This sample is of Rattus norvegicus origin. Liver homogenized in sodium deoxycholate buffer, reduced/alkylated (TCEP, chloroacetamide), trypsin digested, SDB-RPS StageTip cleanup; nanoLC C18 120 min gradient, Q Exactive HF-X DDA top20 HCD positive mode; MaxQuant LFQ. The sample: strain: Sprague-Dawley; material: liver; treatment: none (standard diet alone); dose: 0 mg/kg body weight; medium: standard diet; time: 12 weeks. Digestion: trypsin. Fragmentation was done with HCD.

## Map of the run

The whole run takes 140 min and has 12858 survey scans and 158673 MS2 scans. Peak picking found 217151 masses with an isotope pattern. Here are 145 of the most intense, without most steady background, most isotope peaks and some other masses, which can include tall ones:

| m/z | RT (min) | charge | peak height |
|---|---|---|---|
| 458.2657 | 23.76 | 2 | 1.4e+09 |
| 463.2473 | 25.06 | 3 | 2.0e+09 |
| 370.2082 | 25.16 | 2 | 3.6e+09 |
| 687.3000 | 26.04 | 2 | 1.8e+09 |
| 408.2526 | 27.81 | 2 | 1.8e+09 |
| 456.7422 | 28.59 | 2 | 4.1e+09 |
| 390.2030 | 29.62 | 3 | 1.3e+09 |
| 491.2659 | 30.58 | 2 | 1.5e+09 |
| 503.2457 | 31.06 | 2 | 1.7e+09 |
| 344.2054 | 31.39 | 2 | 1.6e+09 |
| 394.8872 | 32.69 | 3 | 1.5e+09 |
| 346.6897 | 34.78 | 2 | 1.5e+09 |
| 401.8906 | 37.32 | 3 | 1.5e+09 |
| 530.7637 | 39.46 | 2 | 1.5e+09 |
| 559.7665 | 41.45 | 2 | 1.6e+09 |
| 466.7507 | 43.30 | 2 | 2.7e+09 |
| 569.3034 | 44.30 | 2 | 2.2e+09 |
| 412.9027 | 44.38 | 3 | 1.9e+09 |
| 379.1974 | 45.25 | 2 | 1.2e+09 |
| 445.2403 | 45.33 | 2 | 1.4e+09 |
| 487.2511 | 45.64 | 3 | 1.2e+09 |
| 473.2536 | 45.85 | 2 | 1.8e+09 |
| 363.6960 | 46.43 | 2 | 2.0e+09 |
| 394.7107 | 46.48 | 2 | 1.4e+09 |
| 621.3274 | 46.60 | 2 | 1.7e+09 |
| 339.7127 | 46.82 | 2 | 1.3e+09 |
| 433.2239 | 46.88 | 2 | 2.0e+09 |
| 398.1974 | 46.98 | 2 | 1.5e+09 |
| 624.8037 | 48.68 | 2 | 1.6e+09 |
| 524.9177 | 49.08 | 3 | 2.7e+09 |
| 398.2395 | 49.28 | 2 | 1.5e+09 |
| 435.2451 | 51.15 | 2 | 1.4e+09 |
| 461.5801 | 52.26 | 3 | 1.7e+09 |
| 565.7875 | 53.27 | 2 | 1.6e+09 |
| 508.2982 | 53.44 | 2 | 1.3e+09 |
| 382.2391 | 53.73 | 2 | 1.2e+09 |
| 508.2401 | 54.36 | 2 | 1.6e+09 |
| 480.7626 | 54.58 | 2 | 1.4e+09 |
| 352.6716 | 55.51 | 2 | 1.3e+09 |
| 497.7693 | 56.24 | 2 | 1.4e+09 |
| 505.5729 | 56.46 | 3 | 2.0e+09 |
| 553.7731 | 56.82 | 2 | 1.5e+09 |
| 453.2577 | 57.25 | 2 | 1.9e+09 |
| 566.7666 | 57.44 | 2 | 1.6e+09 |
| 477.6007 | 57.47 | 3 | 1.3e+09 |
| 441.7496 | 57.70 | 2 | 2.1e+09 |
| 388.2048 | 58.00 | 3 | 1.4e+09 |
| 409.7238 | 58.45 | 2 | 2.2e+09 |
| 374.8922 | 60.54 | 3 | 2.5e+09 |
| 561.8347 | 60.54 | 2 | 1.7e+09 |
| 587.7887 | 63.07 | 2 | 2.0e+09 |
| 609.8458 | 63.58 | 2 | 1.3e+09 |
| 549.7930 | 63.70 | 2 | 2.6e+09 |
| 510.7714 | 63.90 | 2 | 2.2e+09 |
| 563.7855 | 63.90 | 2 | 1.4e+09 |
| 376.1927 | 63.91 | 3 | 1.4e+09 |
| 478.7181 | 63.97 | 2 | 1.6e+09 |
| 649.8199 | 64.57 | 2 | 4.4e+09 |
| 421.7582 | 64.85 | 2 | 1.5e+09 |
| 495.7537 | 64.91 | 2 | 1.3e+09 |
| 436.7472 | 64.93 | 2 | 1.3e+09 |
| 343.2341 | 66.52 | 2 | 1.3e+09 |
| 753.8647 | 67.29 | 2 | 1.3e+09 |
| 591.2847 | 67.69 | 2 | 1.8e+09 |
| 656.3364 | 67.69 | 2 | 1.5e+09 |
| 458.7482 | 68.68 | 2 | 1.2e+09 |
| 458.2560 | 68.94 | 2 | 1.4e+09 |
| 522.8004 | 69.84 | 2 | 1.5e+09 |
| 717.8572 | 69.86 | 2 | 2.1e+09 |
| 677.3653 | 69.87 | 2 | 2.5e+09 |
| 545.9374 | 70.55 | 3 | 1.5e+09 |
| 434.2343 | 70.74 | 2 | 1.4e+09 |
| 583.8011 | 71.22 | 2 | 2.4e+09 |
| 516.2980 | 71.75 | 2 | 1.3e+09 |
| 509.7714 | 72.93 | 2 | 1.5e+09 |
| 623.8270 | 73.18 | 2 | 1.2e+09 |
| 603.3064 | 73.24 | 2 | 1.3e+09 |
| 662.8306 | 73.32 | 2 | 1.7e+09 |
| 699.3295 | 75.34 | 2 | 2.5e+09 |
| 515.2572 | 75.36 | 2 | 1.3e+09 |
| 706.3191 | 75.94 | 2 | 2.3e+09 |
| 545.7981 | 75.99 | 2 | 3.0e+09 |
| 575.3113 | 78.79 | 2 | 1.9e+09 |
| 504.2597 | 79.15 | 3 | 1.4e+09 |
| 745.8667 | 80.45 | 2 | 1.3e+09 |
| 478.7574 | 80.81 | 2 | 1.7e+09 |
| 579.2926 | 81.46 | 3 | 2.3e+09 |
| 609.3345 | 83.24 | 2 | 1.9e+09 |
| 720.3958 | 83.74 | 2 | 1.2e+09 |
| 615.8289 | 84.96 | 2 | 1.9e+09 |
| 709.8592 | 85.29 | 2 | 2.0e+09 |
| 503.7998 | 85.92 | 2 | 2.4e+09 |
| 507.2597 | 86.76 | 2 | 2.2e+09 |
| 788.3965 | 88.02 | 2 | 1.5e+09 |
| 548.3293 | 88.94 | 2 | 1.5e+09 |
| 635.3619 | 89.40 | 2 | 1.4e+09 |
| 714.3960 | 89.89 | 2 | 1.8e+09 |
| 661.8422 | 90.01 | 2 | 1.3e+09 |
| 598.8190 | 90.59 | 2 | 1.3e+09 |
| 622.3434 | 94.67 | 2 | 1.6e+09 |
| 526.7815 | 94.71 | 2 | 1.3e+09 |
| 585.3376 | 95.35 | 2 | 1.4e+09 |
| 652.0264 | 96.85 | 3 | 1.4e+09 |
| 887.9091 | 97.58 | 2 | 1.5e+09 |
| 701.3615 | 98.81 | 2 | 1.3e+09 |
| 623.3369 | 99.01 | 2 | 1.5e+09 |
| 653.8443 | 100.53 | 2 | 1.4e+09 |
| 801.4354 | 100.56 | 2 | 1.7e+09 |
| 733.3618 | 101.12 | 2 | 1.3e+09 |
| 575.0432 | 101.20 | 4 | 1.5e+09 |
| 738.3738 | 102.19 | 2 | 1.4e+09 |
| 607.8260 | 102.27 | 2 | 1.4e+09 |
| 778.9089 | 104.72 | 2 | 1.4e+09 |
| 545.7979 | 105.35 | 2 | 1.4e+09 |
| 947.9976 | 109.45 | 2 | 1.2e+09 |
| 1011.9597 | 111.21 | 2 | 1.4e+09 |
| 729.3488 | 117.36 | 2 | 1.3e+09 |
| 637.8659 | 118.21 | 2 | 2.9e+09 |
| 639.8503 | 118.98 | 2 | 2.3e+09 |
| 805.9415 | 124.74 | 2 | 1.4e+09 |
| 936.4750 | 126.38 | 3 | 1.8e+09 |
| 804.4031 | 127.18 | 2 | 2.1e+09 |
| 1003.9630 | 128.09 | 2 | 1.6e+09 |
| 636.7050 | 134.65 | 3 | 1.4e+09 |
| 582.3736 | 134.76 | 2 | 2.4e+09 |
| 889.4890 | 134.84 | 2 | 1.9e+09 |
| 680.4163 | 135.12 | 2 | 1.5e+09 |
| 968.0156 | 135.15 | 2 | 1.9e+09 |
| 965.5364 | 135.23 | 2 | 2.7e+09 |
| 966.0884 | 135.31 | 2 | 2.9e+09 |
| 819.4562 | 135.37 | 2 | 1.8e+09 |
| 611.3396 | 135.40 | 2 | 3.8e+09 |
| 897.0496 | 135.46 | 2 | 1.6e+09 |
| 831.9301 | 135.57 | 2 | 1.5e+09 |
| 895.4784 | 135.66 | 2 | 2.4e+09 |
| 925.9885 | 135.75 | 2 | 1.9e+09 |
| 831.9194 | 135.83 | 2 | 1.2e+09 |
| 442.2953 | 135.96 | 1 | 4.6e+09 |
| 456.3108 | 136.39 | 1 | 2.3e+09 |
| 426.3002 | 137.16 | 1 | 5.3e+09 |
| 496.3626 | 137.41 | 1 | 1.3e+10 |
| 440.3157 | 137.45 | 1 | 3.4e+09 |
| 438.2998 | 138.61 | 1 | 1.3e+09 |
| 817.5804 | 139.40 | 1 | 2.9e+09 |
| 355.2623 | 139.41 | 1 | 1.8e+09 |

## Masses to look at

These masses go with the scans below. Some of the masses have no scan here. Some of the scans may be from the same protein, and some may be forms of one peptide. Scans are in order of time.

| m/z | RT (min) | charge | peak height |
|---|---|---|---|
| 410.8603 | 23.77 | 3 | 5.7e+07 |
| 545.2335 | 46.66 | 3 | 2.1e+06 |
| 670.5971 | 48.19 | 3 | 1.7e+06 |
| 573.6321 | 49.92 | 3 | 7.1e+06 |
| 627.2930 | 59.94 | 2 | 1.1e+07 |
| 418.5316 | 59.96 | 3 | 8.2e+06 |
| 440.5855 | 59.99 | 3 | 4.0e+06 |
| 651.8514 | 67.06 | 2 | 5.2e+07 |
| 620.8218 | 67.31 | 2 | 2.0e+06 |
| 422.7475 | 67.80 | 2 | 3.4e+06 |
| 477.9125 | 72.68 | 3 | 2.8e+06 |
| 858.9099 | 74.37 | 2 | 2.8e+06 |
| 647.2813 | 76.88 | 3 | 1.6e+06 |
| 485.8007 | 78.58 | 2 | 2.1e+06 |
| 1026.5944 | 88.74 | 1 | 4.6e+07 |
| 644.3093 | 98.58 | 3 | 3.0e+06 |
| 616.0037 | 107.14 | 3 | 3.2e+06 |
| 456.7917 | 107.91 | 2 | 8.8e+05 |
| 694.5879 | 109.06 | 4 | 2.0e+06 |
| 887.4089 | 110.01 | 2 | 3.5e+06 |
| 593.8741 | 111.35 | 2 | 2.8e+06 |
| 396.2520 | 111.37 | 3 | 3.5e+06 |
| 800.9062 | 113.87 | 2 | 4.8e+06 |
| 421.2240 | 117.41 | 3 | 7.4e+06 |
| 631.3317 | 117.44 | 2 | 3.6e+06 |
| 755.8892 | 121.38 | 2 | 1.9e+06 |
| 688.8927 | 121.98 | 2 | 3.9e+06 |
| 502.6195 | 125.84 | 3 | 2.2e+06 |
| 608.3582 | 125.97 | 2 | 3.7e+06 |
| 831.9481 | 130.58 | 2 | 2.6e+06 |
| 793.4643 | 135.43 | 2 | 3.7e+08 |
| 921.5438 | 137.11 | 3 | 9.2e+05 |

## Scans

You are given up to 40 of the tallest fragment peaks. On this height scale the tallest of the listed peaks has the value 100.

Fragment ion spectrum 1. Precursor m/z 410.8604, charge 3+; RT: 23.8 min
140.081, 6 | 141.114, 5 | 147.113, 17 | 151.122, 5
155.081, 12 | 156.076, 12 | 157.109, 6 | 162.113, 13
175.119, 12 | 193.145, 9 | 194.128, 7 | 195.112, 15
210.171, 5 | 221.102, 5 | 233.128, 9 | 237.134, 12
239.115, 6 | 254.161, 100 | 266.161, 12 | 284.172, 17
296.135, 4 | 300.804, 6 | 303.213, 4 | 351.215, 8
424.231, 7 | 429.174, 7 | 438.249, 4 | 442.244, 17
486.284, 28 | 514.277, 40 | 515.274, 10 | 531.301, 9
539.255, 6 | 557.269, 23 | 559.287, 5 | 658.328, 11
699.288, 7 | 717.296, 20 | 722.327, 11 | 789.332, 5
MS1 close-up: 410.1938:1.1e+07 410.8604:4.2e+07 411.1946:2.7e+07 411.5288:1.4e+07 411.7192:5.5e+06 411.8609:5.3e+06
Fragment ions:
m/z 147.113: y1
m/z 195.112: internal-PP
m/z 221.102: internal-TH-H2O
m/z 237.134: b2-NH3
m/z 239.115: internal-TH
m/z 254.161: b2
m/z 266.161: y2-H2O
m/z 284.172: y2
m/z 296.135: internal-GTH
m/z 351.215: b3
m/z 424.231: y4-H2O
m/z 442.244: y4
m/z 486.284: a4
m/z 514.277: b4
m/z 539.255: y5-H2O
m/z 557.269: y5
m/z 699.288: y6-H2O
m/z 717.296: y6
m/z 789.332: b6
Hits:
1. RPPYC[+57.0215]DGTHK: 99%

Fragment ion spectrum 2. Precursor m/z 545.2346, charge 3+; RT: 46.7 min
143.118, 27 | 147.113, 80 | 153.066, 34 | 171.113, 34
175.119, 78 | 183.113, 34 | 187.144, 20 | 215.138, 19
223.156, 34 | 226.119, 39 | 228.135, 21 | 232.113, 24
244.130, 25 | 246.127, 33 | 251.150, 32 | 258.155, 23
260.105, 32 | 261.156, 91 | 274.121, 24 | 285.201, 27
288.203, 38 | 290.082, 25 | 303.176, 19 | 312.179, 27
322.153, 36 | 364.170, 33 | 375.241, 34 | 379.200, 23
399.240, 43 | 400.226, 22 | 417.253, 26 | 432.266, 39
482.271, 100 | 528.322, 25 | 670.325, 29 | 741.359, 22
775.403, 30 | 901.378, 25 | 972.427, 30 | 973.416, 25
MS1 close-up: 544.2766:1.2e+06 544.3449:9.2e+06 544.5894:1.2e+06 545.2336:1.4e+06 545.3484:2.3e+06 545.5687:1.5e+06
Fragment ions:
m/z 175.119: y1
m/z 232.113: a2
m/z 260.105: b2
m/z 312.179: y2
m/z 670.325: y5
m/z 741.359: y6
m/z 901.378: y7
m/z 972.427: y8
Hits:
1. VC[+57.0215]LC[+57.0215]EAC[+57.0215]ATQEHR: 99%

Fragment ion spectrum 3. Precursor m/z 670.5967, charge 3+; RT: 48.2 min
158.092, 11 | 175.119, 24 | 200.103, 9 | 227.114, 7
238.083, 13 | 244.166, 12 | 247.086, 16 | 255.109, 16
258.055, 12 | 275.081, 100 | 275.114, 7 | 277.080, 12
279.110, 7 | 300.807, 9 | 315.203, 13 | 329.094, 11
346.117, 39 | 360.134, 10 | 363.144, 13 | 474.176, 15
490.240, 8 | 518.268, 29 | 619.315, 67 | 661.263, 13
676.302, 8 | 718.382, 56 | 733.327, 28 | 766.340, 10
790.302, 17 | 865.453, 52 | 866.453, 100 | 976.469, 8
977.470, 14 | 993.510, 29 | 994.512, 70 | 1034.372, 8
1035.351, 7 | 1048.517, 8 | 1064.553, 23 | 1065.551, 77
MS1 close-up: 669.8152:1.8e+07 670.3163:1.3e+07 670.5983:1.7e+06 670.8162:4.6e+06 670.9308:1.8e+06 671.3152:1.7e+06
Fragment ions:
m/z 158.092: y1-NH3
m/z 175.119: y1
m/z 490.240: y3
m/z 661.263: b5
m/z 676.302: y5
m/z 733.327: y6
m/z 790.302: b6
m/z 1034.372: b8
Hits:
1. RMDEEEEDNEGGEWER: 90%
Likely co-fragmented peptide: NC[+57.0215]AQFVTGSQAR (2+), giving b2 275.081, b3 346.117, b4 474.176, y5 518.268, y6 619.315, y7 718.382, y8 865.453, y9 993.510, y10 1064.553

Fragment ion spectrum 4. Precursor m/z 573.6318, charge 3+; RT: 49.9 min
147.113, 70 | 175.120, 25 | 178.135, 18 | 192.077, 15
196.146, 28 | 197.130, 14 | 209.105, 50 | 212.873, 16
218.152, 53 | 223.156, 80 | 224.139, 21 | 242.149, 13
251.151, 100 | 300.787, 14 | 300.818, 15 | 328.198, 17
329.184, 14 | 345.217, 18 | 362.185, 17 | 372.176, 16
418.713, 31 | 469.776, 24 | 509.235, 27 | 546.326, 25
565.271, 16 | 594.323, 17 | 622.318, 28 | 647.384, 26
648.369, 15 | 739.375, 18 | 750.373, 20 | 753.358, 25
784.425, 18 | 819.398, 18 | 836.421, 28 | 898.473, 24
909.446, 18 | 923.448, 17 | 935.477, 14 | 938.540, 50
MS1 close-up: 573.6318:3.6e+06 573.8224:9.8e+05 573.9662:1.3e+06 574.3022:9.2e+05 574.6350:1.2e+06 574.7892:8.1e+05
Fragment ions:
m/z 147.113: y1
m/z 218.152: y2
m/z 223.156: a2
m/z 242.149: internal-LQ
m/z 251.151: b2
m/z 328.198: y3-H2O
m/z 329.184: y3-NH3
m/z 362.185: b3-H2O
m/z 372.176: internal-LEE
m/z 509.235: b4
m/z 546.326: y5
m/z 594.323: a5
m/z 622.318: b5
m/z 647.384: y6
m/z 750.373: b6
m/z 784.425: y7
m/z 898.473: y8
Hits:
1. HLEELQANHTSLQAK: 99%

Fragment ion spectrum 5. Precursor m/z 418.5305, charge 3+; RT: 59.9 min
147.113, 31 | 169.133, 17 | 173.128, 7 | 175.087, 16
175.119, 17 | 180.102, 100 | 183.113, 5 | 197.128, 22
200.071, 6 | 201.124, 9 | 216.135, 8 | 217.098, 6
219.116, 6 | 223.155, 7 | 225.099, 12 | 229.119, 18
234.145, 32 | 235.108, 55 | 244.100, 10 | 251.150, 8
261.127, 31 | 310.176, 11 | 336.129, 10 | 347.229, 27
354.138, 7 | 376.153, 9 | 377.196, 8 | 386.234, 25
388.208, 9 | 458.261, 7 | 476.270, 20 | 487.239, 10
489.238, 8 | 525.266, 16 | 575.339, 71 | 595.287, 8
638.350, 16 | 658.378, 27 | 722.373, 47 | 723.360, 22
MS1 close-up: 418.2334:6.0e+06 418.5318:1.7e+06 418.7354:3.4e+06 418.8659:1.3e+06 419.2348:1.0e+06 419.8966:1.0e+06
Fragment ions:
m/z 147.113: y1
m/z 235.108: a2
m/z 310.176: y2
m/z 388.208: y6^2+
m/z 487.239: y8-H2O^2+
m/z 525.266: y4
m/z 638.350: y5
Hits:
1. DFESHITNYK: 99%

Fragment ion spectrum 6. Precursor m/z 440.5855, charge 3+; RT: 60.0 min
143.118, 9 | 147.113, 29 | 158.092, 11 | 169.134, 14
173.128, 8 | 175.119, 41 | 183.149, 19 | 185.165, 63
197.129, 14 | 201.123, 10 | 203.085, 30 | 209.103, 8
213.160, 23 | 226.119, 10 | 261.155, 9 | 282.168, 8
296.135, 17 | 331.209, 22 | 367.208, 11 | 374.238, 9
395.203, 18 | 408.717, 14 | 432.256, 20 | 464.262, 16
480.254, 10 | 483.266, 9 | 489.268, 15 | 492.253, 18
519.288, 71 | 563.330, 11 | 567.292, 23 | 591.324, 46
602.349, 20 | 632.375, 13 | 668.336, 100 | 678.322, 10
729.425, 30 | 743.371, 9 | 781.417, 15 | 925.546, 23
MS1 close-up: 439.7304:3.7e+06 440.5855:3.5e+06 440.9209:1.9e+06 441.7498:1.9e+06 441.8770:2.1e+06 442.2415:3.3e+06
Fragment ions:
m/z 158.092: y1-NH3
m/z 175.119: y1
m/z 296.135: internal-SAH
m/z 331.209: y3
m/z 367.208: a4
m/z 395.203: b4
m/z 432.256: y4
m/z 464.262: a5
m/z 492.253: b5
m/z 519.288: y5
m/z 563.330: a6
m/z 591.324: b6
m/z 632.375: y6
m/z 729.425: y7
m/z 925.546: y9
Hits:
1. VSAHPVPLSTGVR: 99%
Likely co-fragmented peptide: VLTSAFSR (2+), giving b2 213.160, y4 480.254, y5 567.292, y6 668.336, y7 781.417

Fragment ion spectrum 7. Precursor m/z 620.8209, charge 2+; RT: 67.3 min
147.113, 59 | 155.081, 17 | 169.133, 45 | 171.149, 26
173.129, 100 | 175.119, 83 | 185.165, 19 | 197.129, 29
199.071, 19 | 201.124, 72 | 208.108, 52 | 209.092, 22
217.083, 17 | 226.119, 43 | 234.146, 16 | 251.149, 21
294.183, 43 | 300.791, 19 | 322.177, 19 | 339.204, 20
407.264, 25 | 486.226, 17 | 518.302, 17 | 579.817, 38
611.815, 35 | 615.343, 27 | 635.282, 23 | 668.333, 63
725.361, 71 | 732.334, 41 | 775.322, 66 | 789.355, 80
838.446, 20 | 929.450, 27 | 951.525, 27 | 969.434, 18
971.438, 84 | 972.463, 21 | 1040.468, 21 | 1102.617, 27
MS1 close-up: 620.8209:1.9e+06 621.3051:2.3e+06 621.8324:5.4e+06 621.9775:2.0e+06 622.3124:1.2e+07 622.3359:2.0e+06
Fragment ions:
m/z 175.119: y1
m/z 208.108: b2-H2O
m/z 209.092: b2-NH3
m/z 226.119: b2
m/z 322.177: b3-NH3
m/z 339.204: b3
m/z 611.815: p-H2O^2+
m/z 635.282: y5
m/z 668.333: y6-CH4SO
m/z 725.361: y7-CH4SO
m/z 732.334: y6
m/z 789.355: y7
m/z 838.446: y8-CH4SO
m/z 951.525: y9-CH4SO
Hits:
1. QPLLGPPESM[+15.9949]R: 95%

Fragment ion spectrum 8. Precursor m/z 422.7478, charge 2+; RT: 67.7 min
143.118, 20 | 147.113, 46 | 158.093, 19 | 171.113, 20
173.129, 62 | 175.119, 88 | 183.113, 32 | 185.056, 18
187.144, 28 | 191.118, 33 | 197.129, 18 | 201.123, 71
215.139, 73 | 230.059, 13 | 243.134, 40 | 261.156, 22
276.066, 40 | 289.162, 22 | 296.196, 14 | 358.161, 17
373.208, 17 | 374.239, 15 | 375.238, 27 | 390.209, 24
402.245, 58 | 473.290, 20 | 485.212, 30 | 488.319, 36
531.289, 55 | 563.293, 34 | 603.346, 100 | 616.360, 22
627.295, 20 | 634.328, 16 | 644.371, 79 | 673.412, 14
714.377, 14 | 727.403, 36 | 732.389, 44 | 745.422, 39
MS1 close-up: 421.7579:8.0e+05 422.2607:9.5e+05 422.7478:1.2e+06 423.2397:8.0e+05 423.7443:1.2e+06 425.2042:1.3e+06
Fragment ions:
m/z 143.118: internal-LG-CO
m/z 158.093: y1-NH3
m/z 171.113: internal-LG
m/z 173.129: a2
m/z 175.119: y1
m/z 183.113: b2-H2O
m/z 187.144: internal-TL-CO
m/z 197.129: internal-TL-H2O
m/z 201.123: b2
m/z 215.139: internal-TL
m/z 243.134: internal-LE
m/z 289.162: y3
m/z 296.196: b3-H2O
m/z 402.245: y4
m/z 531.289: y5
m/z 644.371: y6
m/z 727.403: y7-H2O
m/z 745.422: y7
Hits:
1. VTLELGGR: 99%

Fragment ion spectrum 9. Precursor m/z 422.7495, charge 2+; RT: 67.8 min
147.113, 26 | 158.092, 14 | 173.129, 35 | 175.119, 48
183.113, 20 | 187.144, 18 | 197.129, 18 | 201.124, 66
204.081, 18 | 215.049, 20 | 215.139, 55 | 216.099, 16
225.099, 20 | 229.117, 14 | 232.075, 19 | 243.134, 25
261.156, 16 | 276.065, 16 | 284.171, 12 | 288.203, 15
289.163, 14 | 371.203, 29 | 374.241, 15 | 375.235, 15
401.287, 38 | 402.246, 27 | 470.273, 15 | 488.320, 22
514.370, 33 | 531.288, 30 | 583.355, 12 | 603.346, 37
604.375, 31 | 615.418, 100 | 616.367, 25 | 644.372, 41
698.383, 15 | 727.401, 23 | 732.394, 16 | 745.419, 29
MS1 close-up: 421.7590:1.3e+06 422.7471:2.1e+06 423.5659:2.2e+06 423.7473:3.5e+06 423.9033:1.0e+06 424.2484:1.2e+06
Same precursor as scan 8 and at about the same time. Shared peaks include that scan's b2, y1, y3, y4, y5, y6 and y7.
Fragment ions:
m/z 158.092: y1-NH3
m/z 173.129: a2
m/z 175.119: y1
m/z 183.113: b2-H2O
m/z 201.124: b2
m/z 289.163: y3
m/z 402.246: y4
m/z 531.288: y5
m/z 644.372: y6
m/z 745.419: y7
Hits:
1. VTLELGGR: 99%
Likely co-fragmented peptide: LSQELDLVSHK (3+), giving y1 147.113, y2 284.171, y3 371.203, y4 470.273, y5 583.355, y6 698.383

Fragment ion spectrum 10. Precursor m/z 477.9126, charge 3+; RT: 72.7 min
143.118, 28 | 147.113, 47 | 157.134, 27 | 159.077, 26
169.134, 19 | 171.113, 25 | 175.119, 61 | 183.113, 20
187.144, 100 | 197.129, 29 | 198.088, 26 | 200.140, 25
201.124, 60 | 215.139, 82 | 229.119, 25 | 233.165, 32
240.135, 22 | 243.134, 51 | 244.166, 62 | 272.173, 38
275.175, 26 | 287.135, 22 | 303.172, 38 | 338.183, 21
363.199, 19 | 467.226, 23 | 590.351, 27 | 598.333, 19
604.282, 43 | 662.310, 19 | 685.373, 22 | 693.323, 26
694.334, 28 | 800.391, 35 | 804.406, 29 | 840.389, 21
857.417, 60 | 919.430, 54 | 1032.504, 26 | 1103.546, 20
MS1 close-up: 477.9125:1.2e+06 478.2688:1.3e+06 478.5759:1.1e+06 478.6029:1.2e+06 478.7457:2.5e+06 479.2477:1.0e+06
Fragment ions:
m/z 143.118: a2
m/z 171.113: b2
m/z 175.119: y1
m/z 240.135: b3-H2O
m/z 287.135: internal-GSAA
m/z 338.183: y2
m/z 467.226: y3
m/z 604.282: y4
m/z 804.406: y6
m/z 919.430: y7
m/z 1032.504: y8
m/z 1103.546: y9
Hits:
1. LGSAALDSIHEYR: 99%

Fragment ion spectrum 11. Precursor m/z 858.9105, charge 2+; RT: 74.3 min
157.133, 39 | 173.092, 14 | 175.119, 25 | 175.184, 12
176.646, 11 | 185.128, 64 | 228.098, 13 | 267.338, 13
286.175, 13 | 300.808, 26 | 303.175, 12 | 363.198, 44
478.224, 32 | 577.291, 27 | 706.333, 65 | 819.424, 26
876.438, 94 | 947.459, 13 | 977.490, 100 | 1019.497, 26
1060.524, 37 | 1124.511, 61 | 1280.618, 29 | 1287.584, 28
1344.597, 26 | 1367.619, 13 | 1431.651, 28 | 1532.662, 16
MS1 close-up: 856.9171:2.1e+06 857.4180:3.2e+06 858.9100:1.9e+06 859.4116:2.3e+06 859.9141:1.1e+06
Fragment ions:
m/z 157.133: a2
m/z 173.092: internal-AT
m/z 175.119: y1
m/z 185.128: b2
m/z 286.175: b3
m/z 363.198: y3
m/z 478.224: y4
m/z 577.291: y5
m/z 706.333: y6
m/z 819.424: y7
m/z 876.438: y8
m/z 977.490: y9
m/z 1060.524: y10-CH4SO
m/z 1124.511: y10
m/z 1287.584: y11
m/z 1344.597: y12
m/z 1431.651: y13
m/z 1532.662: y14
Hits:
1. IATSGYM[+15.9949]TGIEVDSTR: 99%

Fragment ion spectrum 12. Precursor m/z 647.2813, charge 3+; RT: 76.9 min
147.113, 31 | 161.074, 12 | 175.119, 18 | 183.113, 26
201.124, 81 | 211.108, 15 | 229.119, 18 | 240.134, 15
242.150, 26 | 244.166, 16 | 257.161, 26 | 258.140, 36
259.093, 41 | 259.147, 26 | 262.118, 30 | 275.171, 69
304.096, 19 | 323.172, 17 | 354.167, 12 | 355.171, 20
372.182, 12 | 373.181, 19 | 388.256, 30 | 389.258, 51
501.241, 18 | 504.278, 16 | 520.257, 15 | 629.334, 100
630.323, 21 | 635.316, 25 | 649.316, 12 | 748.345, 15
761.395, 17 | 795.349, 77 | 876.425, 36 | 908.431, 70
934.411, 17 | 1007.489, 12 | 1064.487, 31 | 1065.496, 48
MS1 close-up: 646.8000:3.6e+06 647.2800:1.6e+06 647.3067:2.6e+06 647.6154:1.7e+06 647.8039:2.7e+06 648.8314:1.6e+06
Fragment ions:
m/z 175.119: y1
m/z 389.258: y3
m/z 504.278: y4
m/z 635.316: y5
m/z 795.349: y6
m/z 908.431: y7
m/z 1007.489: y8
Hits:
1. GNKDEDNC[+57.0215]VIC[+57.0215]MDTIR: 90%
Likely co-fragmented peptide: EVGMDLQNMGAK (2+), giving y1 147.113, b2 229.119, y3 275.171, y5 520.257, y7 761.395, y8 876.425, y10 1064.487

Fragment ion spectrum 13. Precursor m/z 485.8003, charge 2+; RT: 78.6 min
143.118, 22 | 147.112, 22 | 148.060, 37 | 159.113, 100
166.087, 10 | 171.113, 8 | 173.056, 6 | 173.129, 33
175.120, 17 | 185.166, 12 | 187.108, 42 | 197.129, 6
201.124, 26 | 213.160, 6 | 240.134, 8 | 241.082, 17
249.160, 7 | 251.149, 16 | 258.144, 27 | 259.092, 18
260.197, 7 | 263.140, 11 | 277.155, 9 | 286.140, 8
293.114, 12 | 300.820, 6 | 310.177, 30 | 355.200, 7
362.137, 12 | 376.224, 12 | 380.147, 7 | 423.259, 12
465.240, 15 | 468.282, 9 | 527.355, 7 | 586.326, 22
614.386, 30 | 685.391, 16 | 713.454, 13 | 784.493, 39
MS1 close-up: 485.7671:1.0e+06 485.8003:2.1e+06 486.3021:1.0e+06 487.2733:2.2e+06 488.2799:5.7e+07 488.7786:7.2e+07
Fragment ions:
m/z 143.118: internal-VA-CO
m/z 147.112: y1
m/z 159.113: a2
m/z 171.113: internal-VA
m/z 187.108: b2
m/z 240.134: b3-H2O
m/z 258.144: b3
m/z 260.197: y2
m/z 355.200: internal-SGPL
m/z 527.355: y5
m/z 614.386: y6
m/z 713.454: y7
m/z 784.493: y8
Hits:
1. SVAVSGPLLK: 99%
Likely co-fragmented peptide: GDIVYIYK (2+), giving b2 173.056, b3 286.140, y2 310.177, y3 423.259, y4 586.326, y5 685.391

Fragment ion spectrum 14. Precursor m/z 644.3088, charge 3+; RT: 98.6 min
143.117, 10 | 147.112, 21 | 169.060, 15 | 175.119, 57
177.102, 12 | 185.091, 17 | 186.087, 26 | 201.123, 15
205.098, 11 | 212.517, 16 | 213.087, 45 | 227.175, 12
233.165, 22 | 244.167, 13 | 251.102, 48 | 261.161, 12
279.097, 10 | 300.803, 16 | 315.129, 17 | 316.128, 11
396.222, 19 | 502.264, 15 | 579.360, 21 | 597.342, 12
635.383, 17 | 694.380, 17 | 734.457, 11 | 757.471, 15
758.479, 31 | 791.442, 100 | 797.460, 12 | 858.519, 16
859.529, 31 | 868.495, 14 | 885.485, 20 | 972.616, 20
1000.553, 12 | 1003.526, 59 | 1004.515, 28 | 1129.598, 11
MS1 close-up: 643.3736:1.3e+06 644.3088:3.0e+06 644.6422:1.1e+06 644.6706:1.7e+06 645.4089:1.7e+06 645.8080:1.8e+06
Fragment ions:
m/z 175.119: y1
m/z 177.102: a2
m/z 205.098: b2
m/z 396.222: y6^2+
m/z 502.264: y8^2+
m/z 579.360: y4
m/z 694.380: y5
m/z 791.442: y6
m/z 1003.526: y8
Hits:
1. FGGPSNFGYPDPDYLKR with an M+1 precursor: 85%

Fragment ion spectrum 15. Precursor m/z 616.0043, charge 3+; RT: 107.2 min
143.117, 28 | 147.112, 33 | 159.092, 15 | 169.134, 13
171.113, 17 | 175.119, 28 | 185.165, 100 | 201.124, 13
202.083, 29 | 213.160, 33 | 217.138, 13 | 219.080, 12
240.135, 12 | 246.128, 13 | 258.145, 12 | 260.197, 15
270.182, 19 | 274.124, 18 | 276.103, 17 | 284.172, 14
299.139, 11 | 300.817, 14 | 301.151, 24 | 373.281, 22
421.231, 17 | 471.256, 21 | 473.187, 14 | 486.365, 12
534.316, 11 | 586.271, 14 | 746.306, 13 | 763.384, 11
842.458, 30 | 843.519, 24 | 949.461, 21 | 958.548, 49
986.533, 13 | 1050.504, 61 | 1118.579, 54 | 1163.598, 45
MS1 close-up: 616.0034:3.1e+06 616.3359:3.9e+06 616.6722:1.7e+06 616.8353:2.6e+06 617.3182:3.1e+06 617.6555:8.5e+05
Fragment ions:
m/z 143.117: internal-LG-CO
m/z 147.112: y1
m/z 159.092: W immonium
m/z 171.113: internal-LG
m/z 185.165: a2
m/z 201.124: internal-IS
m/z 202.083: internal-SN
m/z 213.160: b2
m/z 240.135: internal-GIS-H2O
m/z 258.145: internal-GIS
m/z 270.182: b3
m/z 284.172: y2
m/z 301.151: internal-SNV
m/z 421.231: y3
m/z 534.316: y4
m/z 763.384: y6
m/z 949.461: y7
m/z 1050.504: y8
m/z 1163.598: y9
Hits:
1. VLGISNVITWNDIHHK: 99%
Likely co-fragmented peptide: IC[+57.0215]DDELILIK (2+), giving y2 260.197, b2 274.124, y3 373.281, y4 486.365, b6 746.306, y7 843.519, y8 958.548, y9 1118.579

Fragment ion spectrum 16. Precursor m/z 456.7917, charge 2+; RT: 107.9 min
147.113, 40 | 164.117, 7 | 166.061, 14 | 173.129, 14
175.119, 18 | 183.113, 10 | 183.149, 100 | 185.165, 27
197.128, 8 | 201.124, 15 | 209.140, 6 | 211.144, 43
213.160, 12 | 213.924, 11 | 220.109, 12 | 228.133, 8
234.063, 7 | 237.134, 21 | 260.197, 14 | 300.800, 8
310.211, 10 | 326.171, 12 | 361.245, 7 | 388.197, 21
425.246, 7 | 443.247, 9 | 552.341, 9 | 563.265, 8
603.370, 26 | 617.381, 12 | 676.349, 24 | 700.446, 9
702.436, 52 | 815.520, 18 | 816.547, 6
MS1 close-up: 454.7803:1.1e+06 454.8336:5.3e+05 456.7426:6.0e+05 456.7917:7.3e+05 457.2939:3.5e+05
Fragment ions:
m/z 147.113: y1
m/z 183.149: a2
m/z 185.165: internal-IV-CO
m/z 211.144: b2
m/z 213.160: internal-IV
m/z 237.134: y4-NH3^2+
m/z 260.197: y2
m/z 310.211: b3
m/z 361.245: y3
m/z 443.247: internal-VLET
m/z 552.341: b5
m/z 603.370: y5
m/z 702.436: y6
m/z 815.520: y7
Hits:
1. PIVLETIK: 99%

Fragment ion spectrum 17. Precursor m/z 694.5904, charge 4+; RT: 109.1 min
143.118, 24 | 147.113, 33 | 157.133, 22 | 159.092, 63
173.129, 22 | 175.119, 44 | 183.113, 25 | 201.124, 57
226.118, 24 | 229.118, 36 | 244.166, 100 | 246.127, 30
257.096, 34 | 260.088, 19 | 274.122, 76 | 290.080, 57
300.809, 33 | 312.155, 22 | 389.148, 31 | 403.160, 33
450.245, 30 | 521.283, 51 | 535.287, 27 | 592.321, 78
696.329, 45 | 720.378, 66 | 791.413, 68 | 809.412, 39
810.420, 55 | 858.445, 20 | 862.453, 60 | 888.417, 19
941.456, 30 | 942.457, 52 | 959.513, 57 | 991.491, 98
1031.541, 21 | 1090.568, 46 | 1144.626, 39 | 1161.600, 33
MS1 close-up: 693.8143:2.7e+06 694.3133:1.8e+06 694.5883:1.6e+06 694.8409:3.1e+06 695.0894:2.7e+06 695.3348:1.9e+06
Fragment ions:
m/z 175.119: y1
m/z 201.124: internal-EV-CO
m/z 229.118: internal-EV
m/z 246.127: a2
m/z 274.122: b2
m/z 290.080: internal-C[+57.0215]E
m/z 312.155: internal-PDV
m/z 389.148: internal-C[+57.0215]EV
m/z 403.160: b3
m/z 450.245: y3
m/z 521.283: y4
m/z 592.321: y5
m/z 720.378: y6
m/z 791.413: y7
m/z 858.445: y16^2+
m/z 862.453: y8
m/z 991.491: y9
m/z 1090.568: y10
m/z 1161.600: y11
Hits:
1. IC[+57.0215]EVEEGDKPDVDKAVEAAQAAFQR: 99%

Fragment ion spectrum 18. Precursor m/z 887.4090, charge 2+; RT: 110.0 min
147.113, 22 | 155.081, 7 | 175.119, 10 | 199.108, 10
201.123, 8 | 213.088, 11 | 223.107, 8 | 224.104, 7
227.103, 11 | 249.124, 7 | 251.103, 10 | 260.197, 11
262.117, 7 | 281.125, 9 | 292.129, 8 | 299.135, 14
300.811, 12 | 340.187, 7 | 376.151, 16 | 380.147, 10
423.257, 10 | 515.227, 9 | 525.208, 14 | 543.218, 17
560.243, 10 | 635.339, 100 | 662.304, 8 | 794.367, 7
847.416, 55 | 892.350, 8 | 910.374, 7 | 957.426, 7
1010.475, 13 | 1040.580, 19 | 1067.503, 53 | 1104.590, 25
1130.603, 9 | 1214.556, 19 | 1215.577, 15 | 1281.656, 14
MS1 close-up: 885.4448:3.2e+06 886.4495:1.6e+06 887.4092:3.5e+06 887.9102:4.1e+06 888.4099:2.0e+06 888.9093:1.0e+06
Fragment ions:
m/z 147.113: y1
m/z 155.081: internal-GP
m/z 213.088: internal-PD
m/z 260.197: y2
m/z 262.117: b3
m/z 281.125: internal-PSN-H2O
m/z 299.135: internal-PSN
m/z 376.151: internal-YPD
m/z 423.257: y3
m/z 543.218: b6-NH3
m/z 560.243: b6
m/z 635.339: y5
m/z 847.416: y7
m/z 910.374: b9-NH3
m/z 1010.475: y8
m/z 1067.503: y9
m/z 1214.556: y10
Hits:
1. FGGPSNFGYPDPDYLK: 99%

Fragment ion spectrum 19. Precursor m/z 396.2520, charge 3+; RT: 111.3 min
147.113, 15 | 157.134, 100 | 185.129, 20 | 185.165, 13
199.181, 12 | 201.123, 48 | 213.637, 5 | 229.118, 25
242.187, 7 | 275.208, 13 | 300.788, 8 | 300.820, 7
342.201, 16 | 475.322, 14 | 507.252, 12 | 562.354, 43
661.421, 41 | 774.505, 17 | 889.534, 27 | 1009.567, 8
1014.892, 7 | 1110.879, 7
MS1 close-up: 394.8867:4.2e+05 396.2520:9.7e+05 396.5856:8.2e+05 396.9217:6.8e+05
Fragment ions:
m/z 147.113: y1
m/z 157.134: a2
m/z 185.129: b2
m/z 201.123: internal-SL
m/z 229.118: internal-LD
m/z 242.187: internal-LK
m/z 275.208: y2
m/z 342.201: internal-LLD
m/z 475.322: y4
m/z 562.354: y5
m/z 661.421: y6
m/z 774.505: y7
m/z 889.534: y8
Hits:
1. ALLDIVSSLKK: 99%

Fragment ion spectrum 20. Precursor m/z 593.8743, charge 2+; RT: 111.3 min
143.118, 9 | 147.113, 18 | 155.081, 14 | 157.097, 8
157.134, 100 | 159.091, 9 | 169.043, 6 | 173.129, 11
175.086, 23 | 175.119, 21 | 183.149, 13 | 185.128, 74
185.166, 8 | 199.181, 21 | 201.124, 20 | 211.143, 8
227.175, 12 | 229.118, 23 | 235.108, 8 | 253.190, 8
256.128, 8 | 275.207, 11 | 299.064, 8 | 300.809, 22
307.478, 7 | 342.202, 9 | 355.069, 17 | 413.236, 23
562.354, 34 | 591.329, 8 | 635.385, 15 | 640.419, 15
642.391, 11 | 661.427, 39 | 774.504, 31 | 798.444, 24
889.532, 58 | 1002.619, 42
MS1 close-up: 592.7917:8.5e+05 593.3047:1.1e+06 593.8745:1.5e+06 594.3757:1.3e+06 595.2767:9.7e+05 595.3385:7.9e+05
Same neutral mass as scan 19, at another charge and at about the same time. Recurring here: that scan's b2, y1, y2, y5, y6, y7 and y8.
Fragment ions:
m/z 147.113: y1
m/z 157.134: a2
m/z 173.129: internal-SL-CO
m/z 185.128: b2
m/z 199.181: internal-LL-CO
m/z 201.124: internal-SL
m/z 227.175: internal-LL
m/z 229.118: internal-LD
m/z 275.207: y2
m/z 342.202: internal-LLD
m/z 413.236: b4
m/z 562.354: y5
m/z 661.427: y6
m/z 774.504: y7
m/z 889.532: y8
m/z 1002.619: y9
Hits:
1. ALLDIVSSLKK: 99%

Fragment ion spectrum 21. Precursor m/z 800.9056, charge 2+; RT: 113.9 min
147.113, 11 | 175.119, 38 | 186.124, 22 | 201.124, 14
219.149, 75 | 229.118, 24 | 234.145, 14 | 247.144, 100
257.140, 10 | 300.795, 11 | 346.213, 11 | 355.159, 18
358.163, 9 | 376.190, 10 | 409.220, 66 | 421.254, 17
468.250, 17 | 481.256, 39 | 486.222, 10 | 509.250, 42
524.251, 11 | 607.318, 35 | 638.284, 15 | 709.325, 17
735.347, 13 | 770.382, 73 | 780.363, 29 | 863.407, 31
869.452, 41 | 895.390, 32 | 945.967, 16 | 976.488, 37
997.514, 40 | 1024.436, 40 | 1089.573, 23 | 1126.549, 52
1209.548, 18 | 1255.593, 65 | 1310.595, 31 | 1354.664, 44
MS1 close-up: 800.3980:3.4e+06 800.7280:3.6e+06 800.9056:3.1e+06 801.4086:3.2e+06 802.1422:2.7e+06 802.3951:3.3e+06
Fragment ions:
m/z 175.119: y1
m/z 201.124: internal-VE-CO
m/z 219.149: a2
m/z 229.118: internal-VE
m/z 247.144: b2
m/z 346.213: b3
m/z 358.163: internal-VEE
m/z 421.254: y3
m/z 486.222: internal-VEEQ
m/z 607.318: y5
m/z 770.382: y6
m/z 869.452: y7
m/z 976.488: b8-H2O
m/z 997.514: y8
m/z 1126.549: y9
m/z 1255.593: y10
m/z 1310.595: b11-NH3
m/z 1354.664: y11
Hits:
1. VFVEEQVYGEFVR: 99%

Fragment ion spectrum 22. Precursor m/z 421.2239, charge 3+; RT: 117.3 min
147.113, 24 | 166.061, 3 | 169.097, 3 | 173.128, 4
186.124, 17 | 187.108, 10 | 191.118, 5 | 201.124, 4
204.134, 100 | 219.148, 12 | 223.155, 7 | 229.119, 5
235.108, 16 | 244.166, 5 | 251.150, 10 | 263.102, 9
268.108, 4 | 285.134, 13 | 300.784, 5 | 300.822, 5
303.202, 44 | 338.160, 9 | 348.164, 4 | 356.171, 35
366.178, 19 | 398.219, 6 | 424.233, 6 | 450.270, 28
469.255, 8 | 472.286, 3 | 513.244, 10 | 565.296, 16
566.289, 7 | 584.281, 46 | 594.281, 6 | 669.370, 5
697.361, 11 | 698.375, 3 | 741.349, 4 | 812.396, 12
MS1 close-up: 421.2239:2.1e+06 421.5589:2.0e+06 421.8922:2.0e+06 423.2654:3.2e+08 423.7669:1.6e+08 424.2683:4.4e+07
Fragment ions:
m/z 147.113: y1
m/z 186.124: y2-H2O
m/z 187.108: y2-NH3
m/z 191.118: a2
m/z 201.124: internal-LD-CO
m/z 204.134: y2
m/z 223.155: internal-HL-CO
m/z 229.119: internal-LD
m/z 235.108: internal-DF-CO
m/z 251.150: internal-HL
m/z 263.102: internal-DF
m/z 285.134: internal-FH
m/z 303.202: y3
m/z 338.160: b3-H2O
m/z 356.171: b3
m/z 366.178: internal-HLD
m/z 398.219: internal-FHL
m/z 450.270: y4
m/z 469.255: b4
m/z 513.244: internal-FHLD
m/z 565.296: y5
m/z 584.281: b5
m/z 669.370: a6
m/z 697.361: b6
m/z 812.396: b7
Hits:
1. AFHLDLDFVGK: 99%

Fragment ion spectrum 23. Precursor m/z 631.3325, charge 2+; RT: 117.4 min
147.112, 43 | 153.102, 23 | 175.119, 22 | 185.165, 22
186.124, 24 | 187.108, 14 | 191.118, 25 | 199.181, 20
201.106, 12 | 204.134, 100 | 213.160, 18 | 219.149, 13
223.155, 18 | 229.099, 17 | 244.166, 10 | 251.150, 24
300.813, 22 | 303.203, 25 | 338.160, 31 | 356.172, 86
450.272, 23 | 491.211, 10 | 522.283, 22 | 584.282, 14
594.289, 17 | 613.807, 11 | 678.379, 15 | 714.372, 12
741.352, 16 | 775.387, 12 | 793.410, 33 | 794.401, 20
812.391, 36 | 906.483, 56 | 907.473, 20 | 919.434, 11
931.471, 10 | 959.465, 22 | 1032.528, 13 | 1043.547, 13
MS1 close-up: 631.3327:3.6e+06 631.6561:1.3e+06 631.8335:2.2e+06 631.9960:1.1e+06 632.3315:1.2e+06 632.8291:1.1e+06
The same neutral mass as scan 22, at another charge and at about the same time. Shared peaks include that scan's b3, b5, b7, y1, y2, y3 and y4.
Fragment ions:
m/z 147.112: y1
m/z 186.124: y2-H2O
m/z 187.108: y2-NH3
m/z 191.118: a2
m/z 201.106: b2-H2O
m/z 204.134: y2
m/z 223.155: internal-HL-CO
m/z 251.150: internal-HL
m/z 303.203: y3
m/z 338.160: b3-H2O
m/z 356.172: b3
m/z 450.272: y4
m/z 491.211: internal-DLDF
m/z 522.283: y9^2+
m/z 584.282: b5
m/z 678.379: y6
m/z 775.387: y7-H2O
m/z 793.410: y7
m/z 812.391: b7
m/z 906.483: y8
m/z 931.471: a8
m/z 959.465: b8
m/z 1043.547: y9
Hits:
1. AFHLDLDFVGK: 99%

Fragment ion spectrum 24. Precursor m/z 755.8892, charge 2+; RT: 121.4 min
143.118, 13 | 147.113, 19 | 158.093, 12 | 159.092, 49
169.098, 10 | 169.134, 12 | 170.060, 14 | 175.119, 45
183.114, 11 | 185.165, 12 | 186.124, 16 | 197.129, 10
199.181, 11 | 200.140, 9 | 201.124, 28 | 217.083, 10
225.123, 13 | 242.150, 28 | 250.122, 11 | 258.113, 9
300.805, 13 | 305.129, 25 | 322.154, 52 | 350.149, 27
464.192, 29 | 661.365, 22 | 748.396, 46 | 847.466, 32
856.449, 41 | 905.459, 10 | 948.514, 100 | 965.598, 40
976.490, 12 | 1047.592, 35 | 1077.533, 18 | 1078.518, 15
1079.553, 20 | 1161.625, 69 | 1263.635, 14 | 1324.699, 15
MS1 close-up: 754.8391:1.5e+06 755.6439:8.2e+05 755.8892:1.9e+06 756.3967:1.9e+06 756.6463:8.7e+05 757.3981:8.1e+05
Fragment ions:
m/z 158.093: y1-NH3
m/z 159.092: W immonium
m/z 175.119: y1
m/z 183.114: internal-VT-H2O
m/z 201.124: internal-VT
m/z 322.154: a2
m/z 350.149: b2
m/z 464.192: b3
m/z 661.365: y5
m/z 748.396: y6
m/z 847.466: y7
m/z 948.514: y8
m/z 1047.592: y9
m/z 1161.625: y10
m/z 1324.699: y11
Hits:
1. WYNVTVSPFIER: 99%

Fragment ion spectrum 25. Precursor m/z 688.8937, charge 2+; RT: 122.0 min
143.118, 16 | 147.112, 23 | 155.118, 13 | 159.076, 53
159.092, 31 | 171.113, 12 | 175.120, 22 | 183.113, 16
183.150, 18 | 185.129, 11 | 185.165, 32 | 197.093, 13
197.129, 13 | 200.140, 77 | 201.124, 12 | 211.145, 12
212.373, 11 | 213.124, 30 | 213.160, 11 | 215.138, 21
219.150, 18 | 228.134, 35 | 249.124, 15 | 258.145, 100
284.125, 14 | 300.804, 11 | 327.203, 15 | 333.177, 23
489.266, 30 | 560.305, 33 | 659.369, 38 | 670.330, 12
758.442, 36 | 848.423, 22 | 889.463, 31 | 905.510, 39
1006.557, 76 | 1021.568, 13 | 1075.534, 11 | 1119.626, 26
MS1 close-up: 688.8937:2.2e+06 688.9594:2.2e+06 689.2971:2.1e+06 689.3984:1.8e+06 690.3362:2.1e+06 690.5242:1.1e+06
Fragment ions:
m/z 143.118: internal-AV-CO
m/z 147.112: y1
m/z 159.076: b2
m/z 171.113: internal-AV
m/z 185.165: internal-VI-CO
m/z 197.129: internal-IT-H2O
m/z 213.160: internal-VI
m/z 215.138: internal-IT
m/z 228.134: internal-VAG
m/z 249.124: internal-TF
m/z 258.145: b3
m/z 327.203: internal-VVAG
m/z 333.177: y3
m/z 489.266: y5
m/z 560.305: y6
m/z 659.369: y7
m/z 758.442: y8
m/z 905.510: y9
m/z 1006.557: y10
Hits:
1. SAVITFVVAGVADK: 99%

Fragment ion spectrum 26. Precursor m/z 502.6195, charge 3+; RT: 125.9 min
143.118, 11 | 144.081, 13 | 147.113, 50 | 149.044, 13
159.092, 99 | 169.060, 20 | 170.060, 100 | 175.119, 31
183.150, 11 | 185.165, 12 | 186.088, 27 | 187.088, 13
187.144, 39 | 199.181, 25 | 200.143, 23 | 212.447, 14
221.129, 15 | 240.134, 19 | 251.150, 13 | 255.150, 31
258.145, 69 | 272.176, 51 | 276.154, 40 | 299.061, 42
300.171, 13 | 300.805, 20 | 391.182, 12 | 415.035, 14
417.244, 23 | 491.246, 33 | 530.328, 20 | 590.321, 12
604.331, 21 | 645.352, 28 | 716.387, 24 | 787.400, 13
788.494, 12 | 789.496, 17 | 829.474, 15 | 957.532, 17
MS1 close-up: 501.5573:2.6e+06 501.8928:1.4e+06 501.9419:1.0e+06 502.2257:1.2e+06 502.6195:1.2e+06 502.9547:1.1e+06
Fragment ions:
m/z 169.060: b2-NH3
m/z 175.119: y1
m/z 186.088: b2
m/z 417.244: y3
m/z 530.328: y4
m/z 645.352: y5
m/z 716.387: y6
m/z 829.474: y7
m/z 957.532: y8
Hits:
1. GQLLHQLADLIER: 99%

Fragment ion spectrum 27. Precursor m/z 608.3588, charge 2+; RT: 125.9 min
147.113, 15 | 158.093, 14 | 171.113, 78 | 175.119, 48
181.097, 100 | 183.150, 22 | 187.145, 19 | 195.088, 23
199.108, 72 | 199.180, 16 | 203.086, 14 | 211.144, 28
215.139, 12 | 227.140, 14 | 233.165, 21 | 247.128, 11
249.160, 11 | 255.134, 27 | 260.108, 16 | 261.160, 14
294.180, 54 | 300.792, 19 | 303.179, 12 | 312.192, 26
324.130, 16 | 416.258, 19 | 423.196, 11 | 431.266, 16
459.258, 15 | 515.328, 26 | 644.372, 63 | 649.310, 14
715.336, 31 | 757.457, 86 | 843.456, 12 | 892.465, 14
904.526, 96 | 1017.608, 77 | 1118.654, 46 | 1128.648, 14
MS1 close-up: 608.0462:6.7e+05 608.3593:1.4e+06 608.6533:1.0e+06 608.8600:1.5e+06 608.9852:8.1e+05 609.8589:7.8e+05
Fragment ions:
m/z 158.093: y1-NH3
m/z 171.113: a2
m/z 175.119: y1
m/z 181.097: b2-H2O
m/z 187.145: internal-TL-CO
m/z 199.108: b2
m/z 215.139: internal-TL
m/z 233.165: internal-LF-CO
m/z 261.160: internal-LF
m/z 294.180: b3-H2O
m/z 303.179: y2
m/z 312.192: b3
m/z 416.258: y3
m/z 431.266: a4
m/z 459.258: b4
m/z 515.328: y4
m/z 644.372: y5
m/z 757.457: y6
m/z 904.526: y7
m/z 1017.608: y8
m/z 1118.654: y9
Hits:
1. PTLFLEVIQR: 90%

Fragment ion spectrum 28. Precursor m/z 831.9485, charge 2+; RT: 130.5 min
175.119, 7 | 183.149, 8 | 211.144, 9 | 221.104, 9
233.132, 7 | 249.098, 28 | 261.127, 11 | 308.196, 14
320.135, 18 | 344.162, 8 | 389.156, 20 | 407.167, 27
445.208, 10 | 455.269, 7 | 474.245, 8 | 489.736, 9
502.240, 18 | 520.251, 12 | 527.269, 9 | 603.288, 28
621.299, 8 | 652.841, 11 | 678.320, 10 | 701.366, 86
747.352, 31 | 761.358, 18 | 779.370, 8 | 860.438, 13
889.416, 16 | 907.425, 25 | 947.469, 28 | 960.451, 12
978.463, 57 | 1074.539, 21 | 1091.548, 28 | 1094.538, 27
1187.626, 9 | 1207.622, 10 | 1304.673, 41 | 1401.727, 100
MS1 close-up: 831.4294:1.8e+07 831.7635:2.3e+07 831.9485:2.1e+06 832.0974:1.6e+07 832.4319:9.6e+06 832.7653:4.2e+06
Fragment ions:
m/z 233.132: a2
m/z 261.127: b2
m/z 344.162: b3-H2O
m/z 1074.539: y12
m/z 1187.626: y13
Hits:
1. M[+15.9949]LTLLGSAADIAAAAEK with an M+1 precursor: 60%

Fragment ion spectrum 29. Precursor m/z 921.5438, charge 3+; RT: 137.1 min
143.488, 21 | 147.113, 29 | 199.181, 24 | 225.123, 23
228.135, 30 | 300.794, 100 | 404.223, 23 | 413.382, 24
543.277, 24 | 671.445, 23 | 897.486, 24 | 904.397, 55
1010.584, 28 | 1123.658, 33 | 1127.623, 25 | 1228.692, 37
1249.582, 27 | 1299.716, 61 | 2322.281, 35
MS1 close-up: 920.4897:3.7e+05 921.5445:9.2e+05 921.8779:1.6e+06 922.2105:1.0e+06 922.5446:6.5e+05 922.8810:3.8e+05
Fragment ions:
m/z 147.113: y1
m/z 543.277: b5
m/z 671.445: y7
m/z 1010.584: b9
m/z 1123.658: b10
m/z 1228.692: y12
m/z 1299.716: y13
Hits:
1. ATQIELLQLLVQIASENNLGVGVIVK: 90%

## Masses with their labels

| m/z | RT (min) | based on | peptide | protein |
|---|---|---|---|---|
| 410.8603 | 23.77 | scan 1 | RPPYC[+57.0215]DGTHK | RCG33529, isoform CRA_c (A6HIL3) |
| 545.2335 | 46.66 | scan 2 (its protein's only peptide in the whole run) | VC[+57.0215]LC[+57.0215]EAC[+57.0215]ATQEHR | Trim47 (rests on one peptide) |
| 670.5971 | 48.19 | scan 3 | RMDEEEEDNEGGEWER | Eif3c |
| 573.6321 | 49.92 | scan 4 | HLEELQANHTSLQAK | Ccdc93 |
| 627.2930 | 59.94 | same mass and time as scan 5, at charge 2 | DFESHITNYK | Eif3c |
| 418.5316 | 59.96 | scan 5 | DFESHITNYK | Eif3c |
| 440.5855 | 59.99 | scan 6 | VSAHPVPLSTGVR | Nmi |
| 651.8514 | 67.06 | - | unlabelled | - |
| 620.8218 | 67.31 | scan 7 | QPLLGPPESM[+15.9949]R | Eif3c |
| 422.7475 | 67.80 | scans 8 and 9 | VTLELGGR | Aldh1a3 |
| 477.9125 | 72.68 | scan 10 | LGSAALDSIHEYR | Pnpla7 |
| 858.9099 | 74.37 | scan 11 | IATSGYM[+15.9949]TGIEVDSTR | Dtx3l |
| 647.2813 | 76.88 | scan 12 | GNKDEDNC[+57.0215]VIC[+57.0215]MDTIR | Dtx3l |
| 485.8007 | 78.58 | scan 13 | SVAVSGPLLK | Pnpla7 |
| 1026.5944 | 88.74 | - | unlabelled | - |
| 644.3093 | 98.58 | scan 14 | FGGPSNFGYPDPDYLKR with an M+1 precursor | Dtx3l |
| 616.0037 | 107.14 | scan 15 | VLGISNVITWNDIHHK | Dtx3l |
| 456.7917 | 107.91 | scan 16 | PIVLETIK | Dtx3l |
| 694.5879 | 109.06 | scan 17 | IC[+57.0215]EVEEGDKPDVDKAVEAAQAAFQR | Aldh1a3 |
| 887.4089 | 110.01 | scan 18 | FGGPSNFGYPDPDYLK | Dtx3l |
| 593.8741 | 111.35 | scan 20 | ALLDIVSSLKK | Fads2 |
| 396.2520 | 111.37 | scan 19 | ALLDIVSSLKK | Fads2 |
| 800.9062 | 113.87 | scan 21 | VFVEEQVYGEFVR | Aldh1a3 |
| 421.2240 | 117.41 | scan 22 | AFHLDLDFVGK | Fads2 |
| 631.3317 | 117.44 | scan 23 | AFHLDLDFVGK | Fads2 |
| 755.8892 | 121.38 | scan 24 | WYNVTVSPFIER | Nmi |
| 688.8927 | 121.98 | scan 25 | SAVITFVVAGVADK | Nmi |
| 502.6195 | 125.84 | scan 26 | GQLLHQLADLIER | Aldh1a3 |
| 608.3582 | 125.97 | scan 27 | PTLFLEVIQR | - |
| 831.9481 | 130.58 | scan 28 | M[+15.9949]LTLLGSAADIAAAAEK with an M+1 precursor (uncertain) | Dtx3l, if the peptide is right |
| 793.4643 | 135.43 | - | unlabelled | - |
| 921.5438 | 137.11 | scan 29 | ATQIELLQLLVQIASENNLGVGVIVK | Eif3c |

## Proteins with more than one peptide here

- Scans 3, 5, 7 and 29: 4 peptides of Eukaryotic translation initiation factor 3 subunit C (Eif3c, B5DFC8). These scans cover residues 151-160, 286-301, 346-371 and 722-732 of its 911 residues.
- Scans 6, 24 and 25: 3 peptides of N-myc (and STAT) interactor (Nmi, A0ABK0L347). These scans cover residues 133-145, 200-213 and 228-239 of its 324 residues.
- Scans 8, 9, 17, 21 and 26: 4 peptides of Retinaldehyde dehydrogenase 3 (Aldh1a3, Q8K4D8). These scans cover residues 60-84, 97-109, 277-284 and 320-332 of its 512 residues.
- Scans 10 and 13: 2 peptides of Patatin-like phospholipase domain-containing protein 7 (Pnpla7, Q5BK26). These scans cover residues 364-373 and 791-803 of its 1349 residues.
- Scans 11, 12, 14, 15, 16 and 18: 6 peptides of E3 ubiquitin-protein ligase (Dtx3l, D3Z8X6). These scans cover residues 135-142, 430-445, 617-632, 757-772 and 776-792 of its 803 residues. Scan 28 may belong here too.
- Scans 19, 20, 22 and 23: 2 peptides of Acyl-CoA 6-desaturase (Fads2, Q9Z122). These scans cover residues 74-84 and 422-432 of its 444 residues.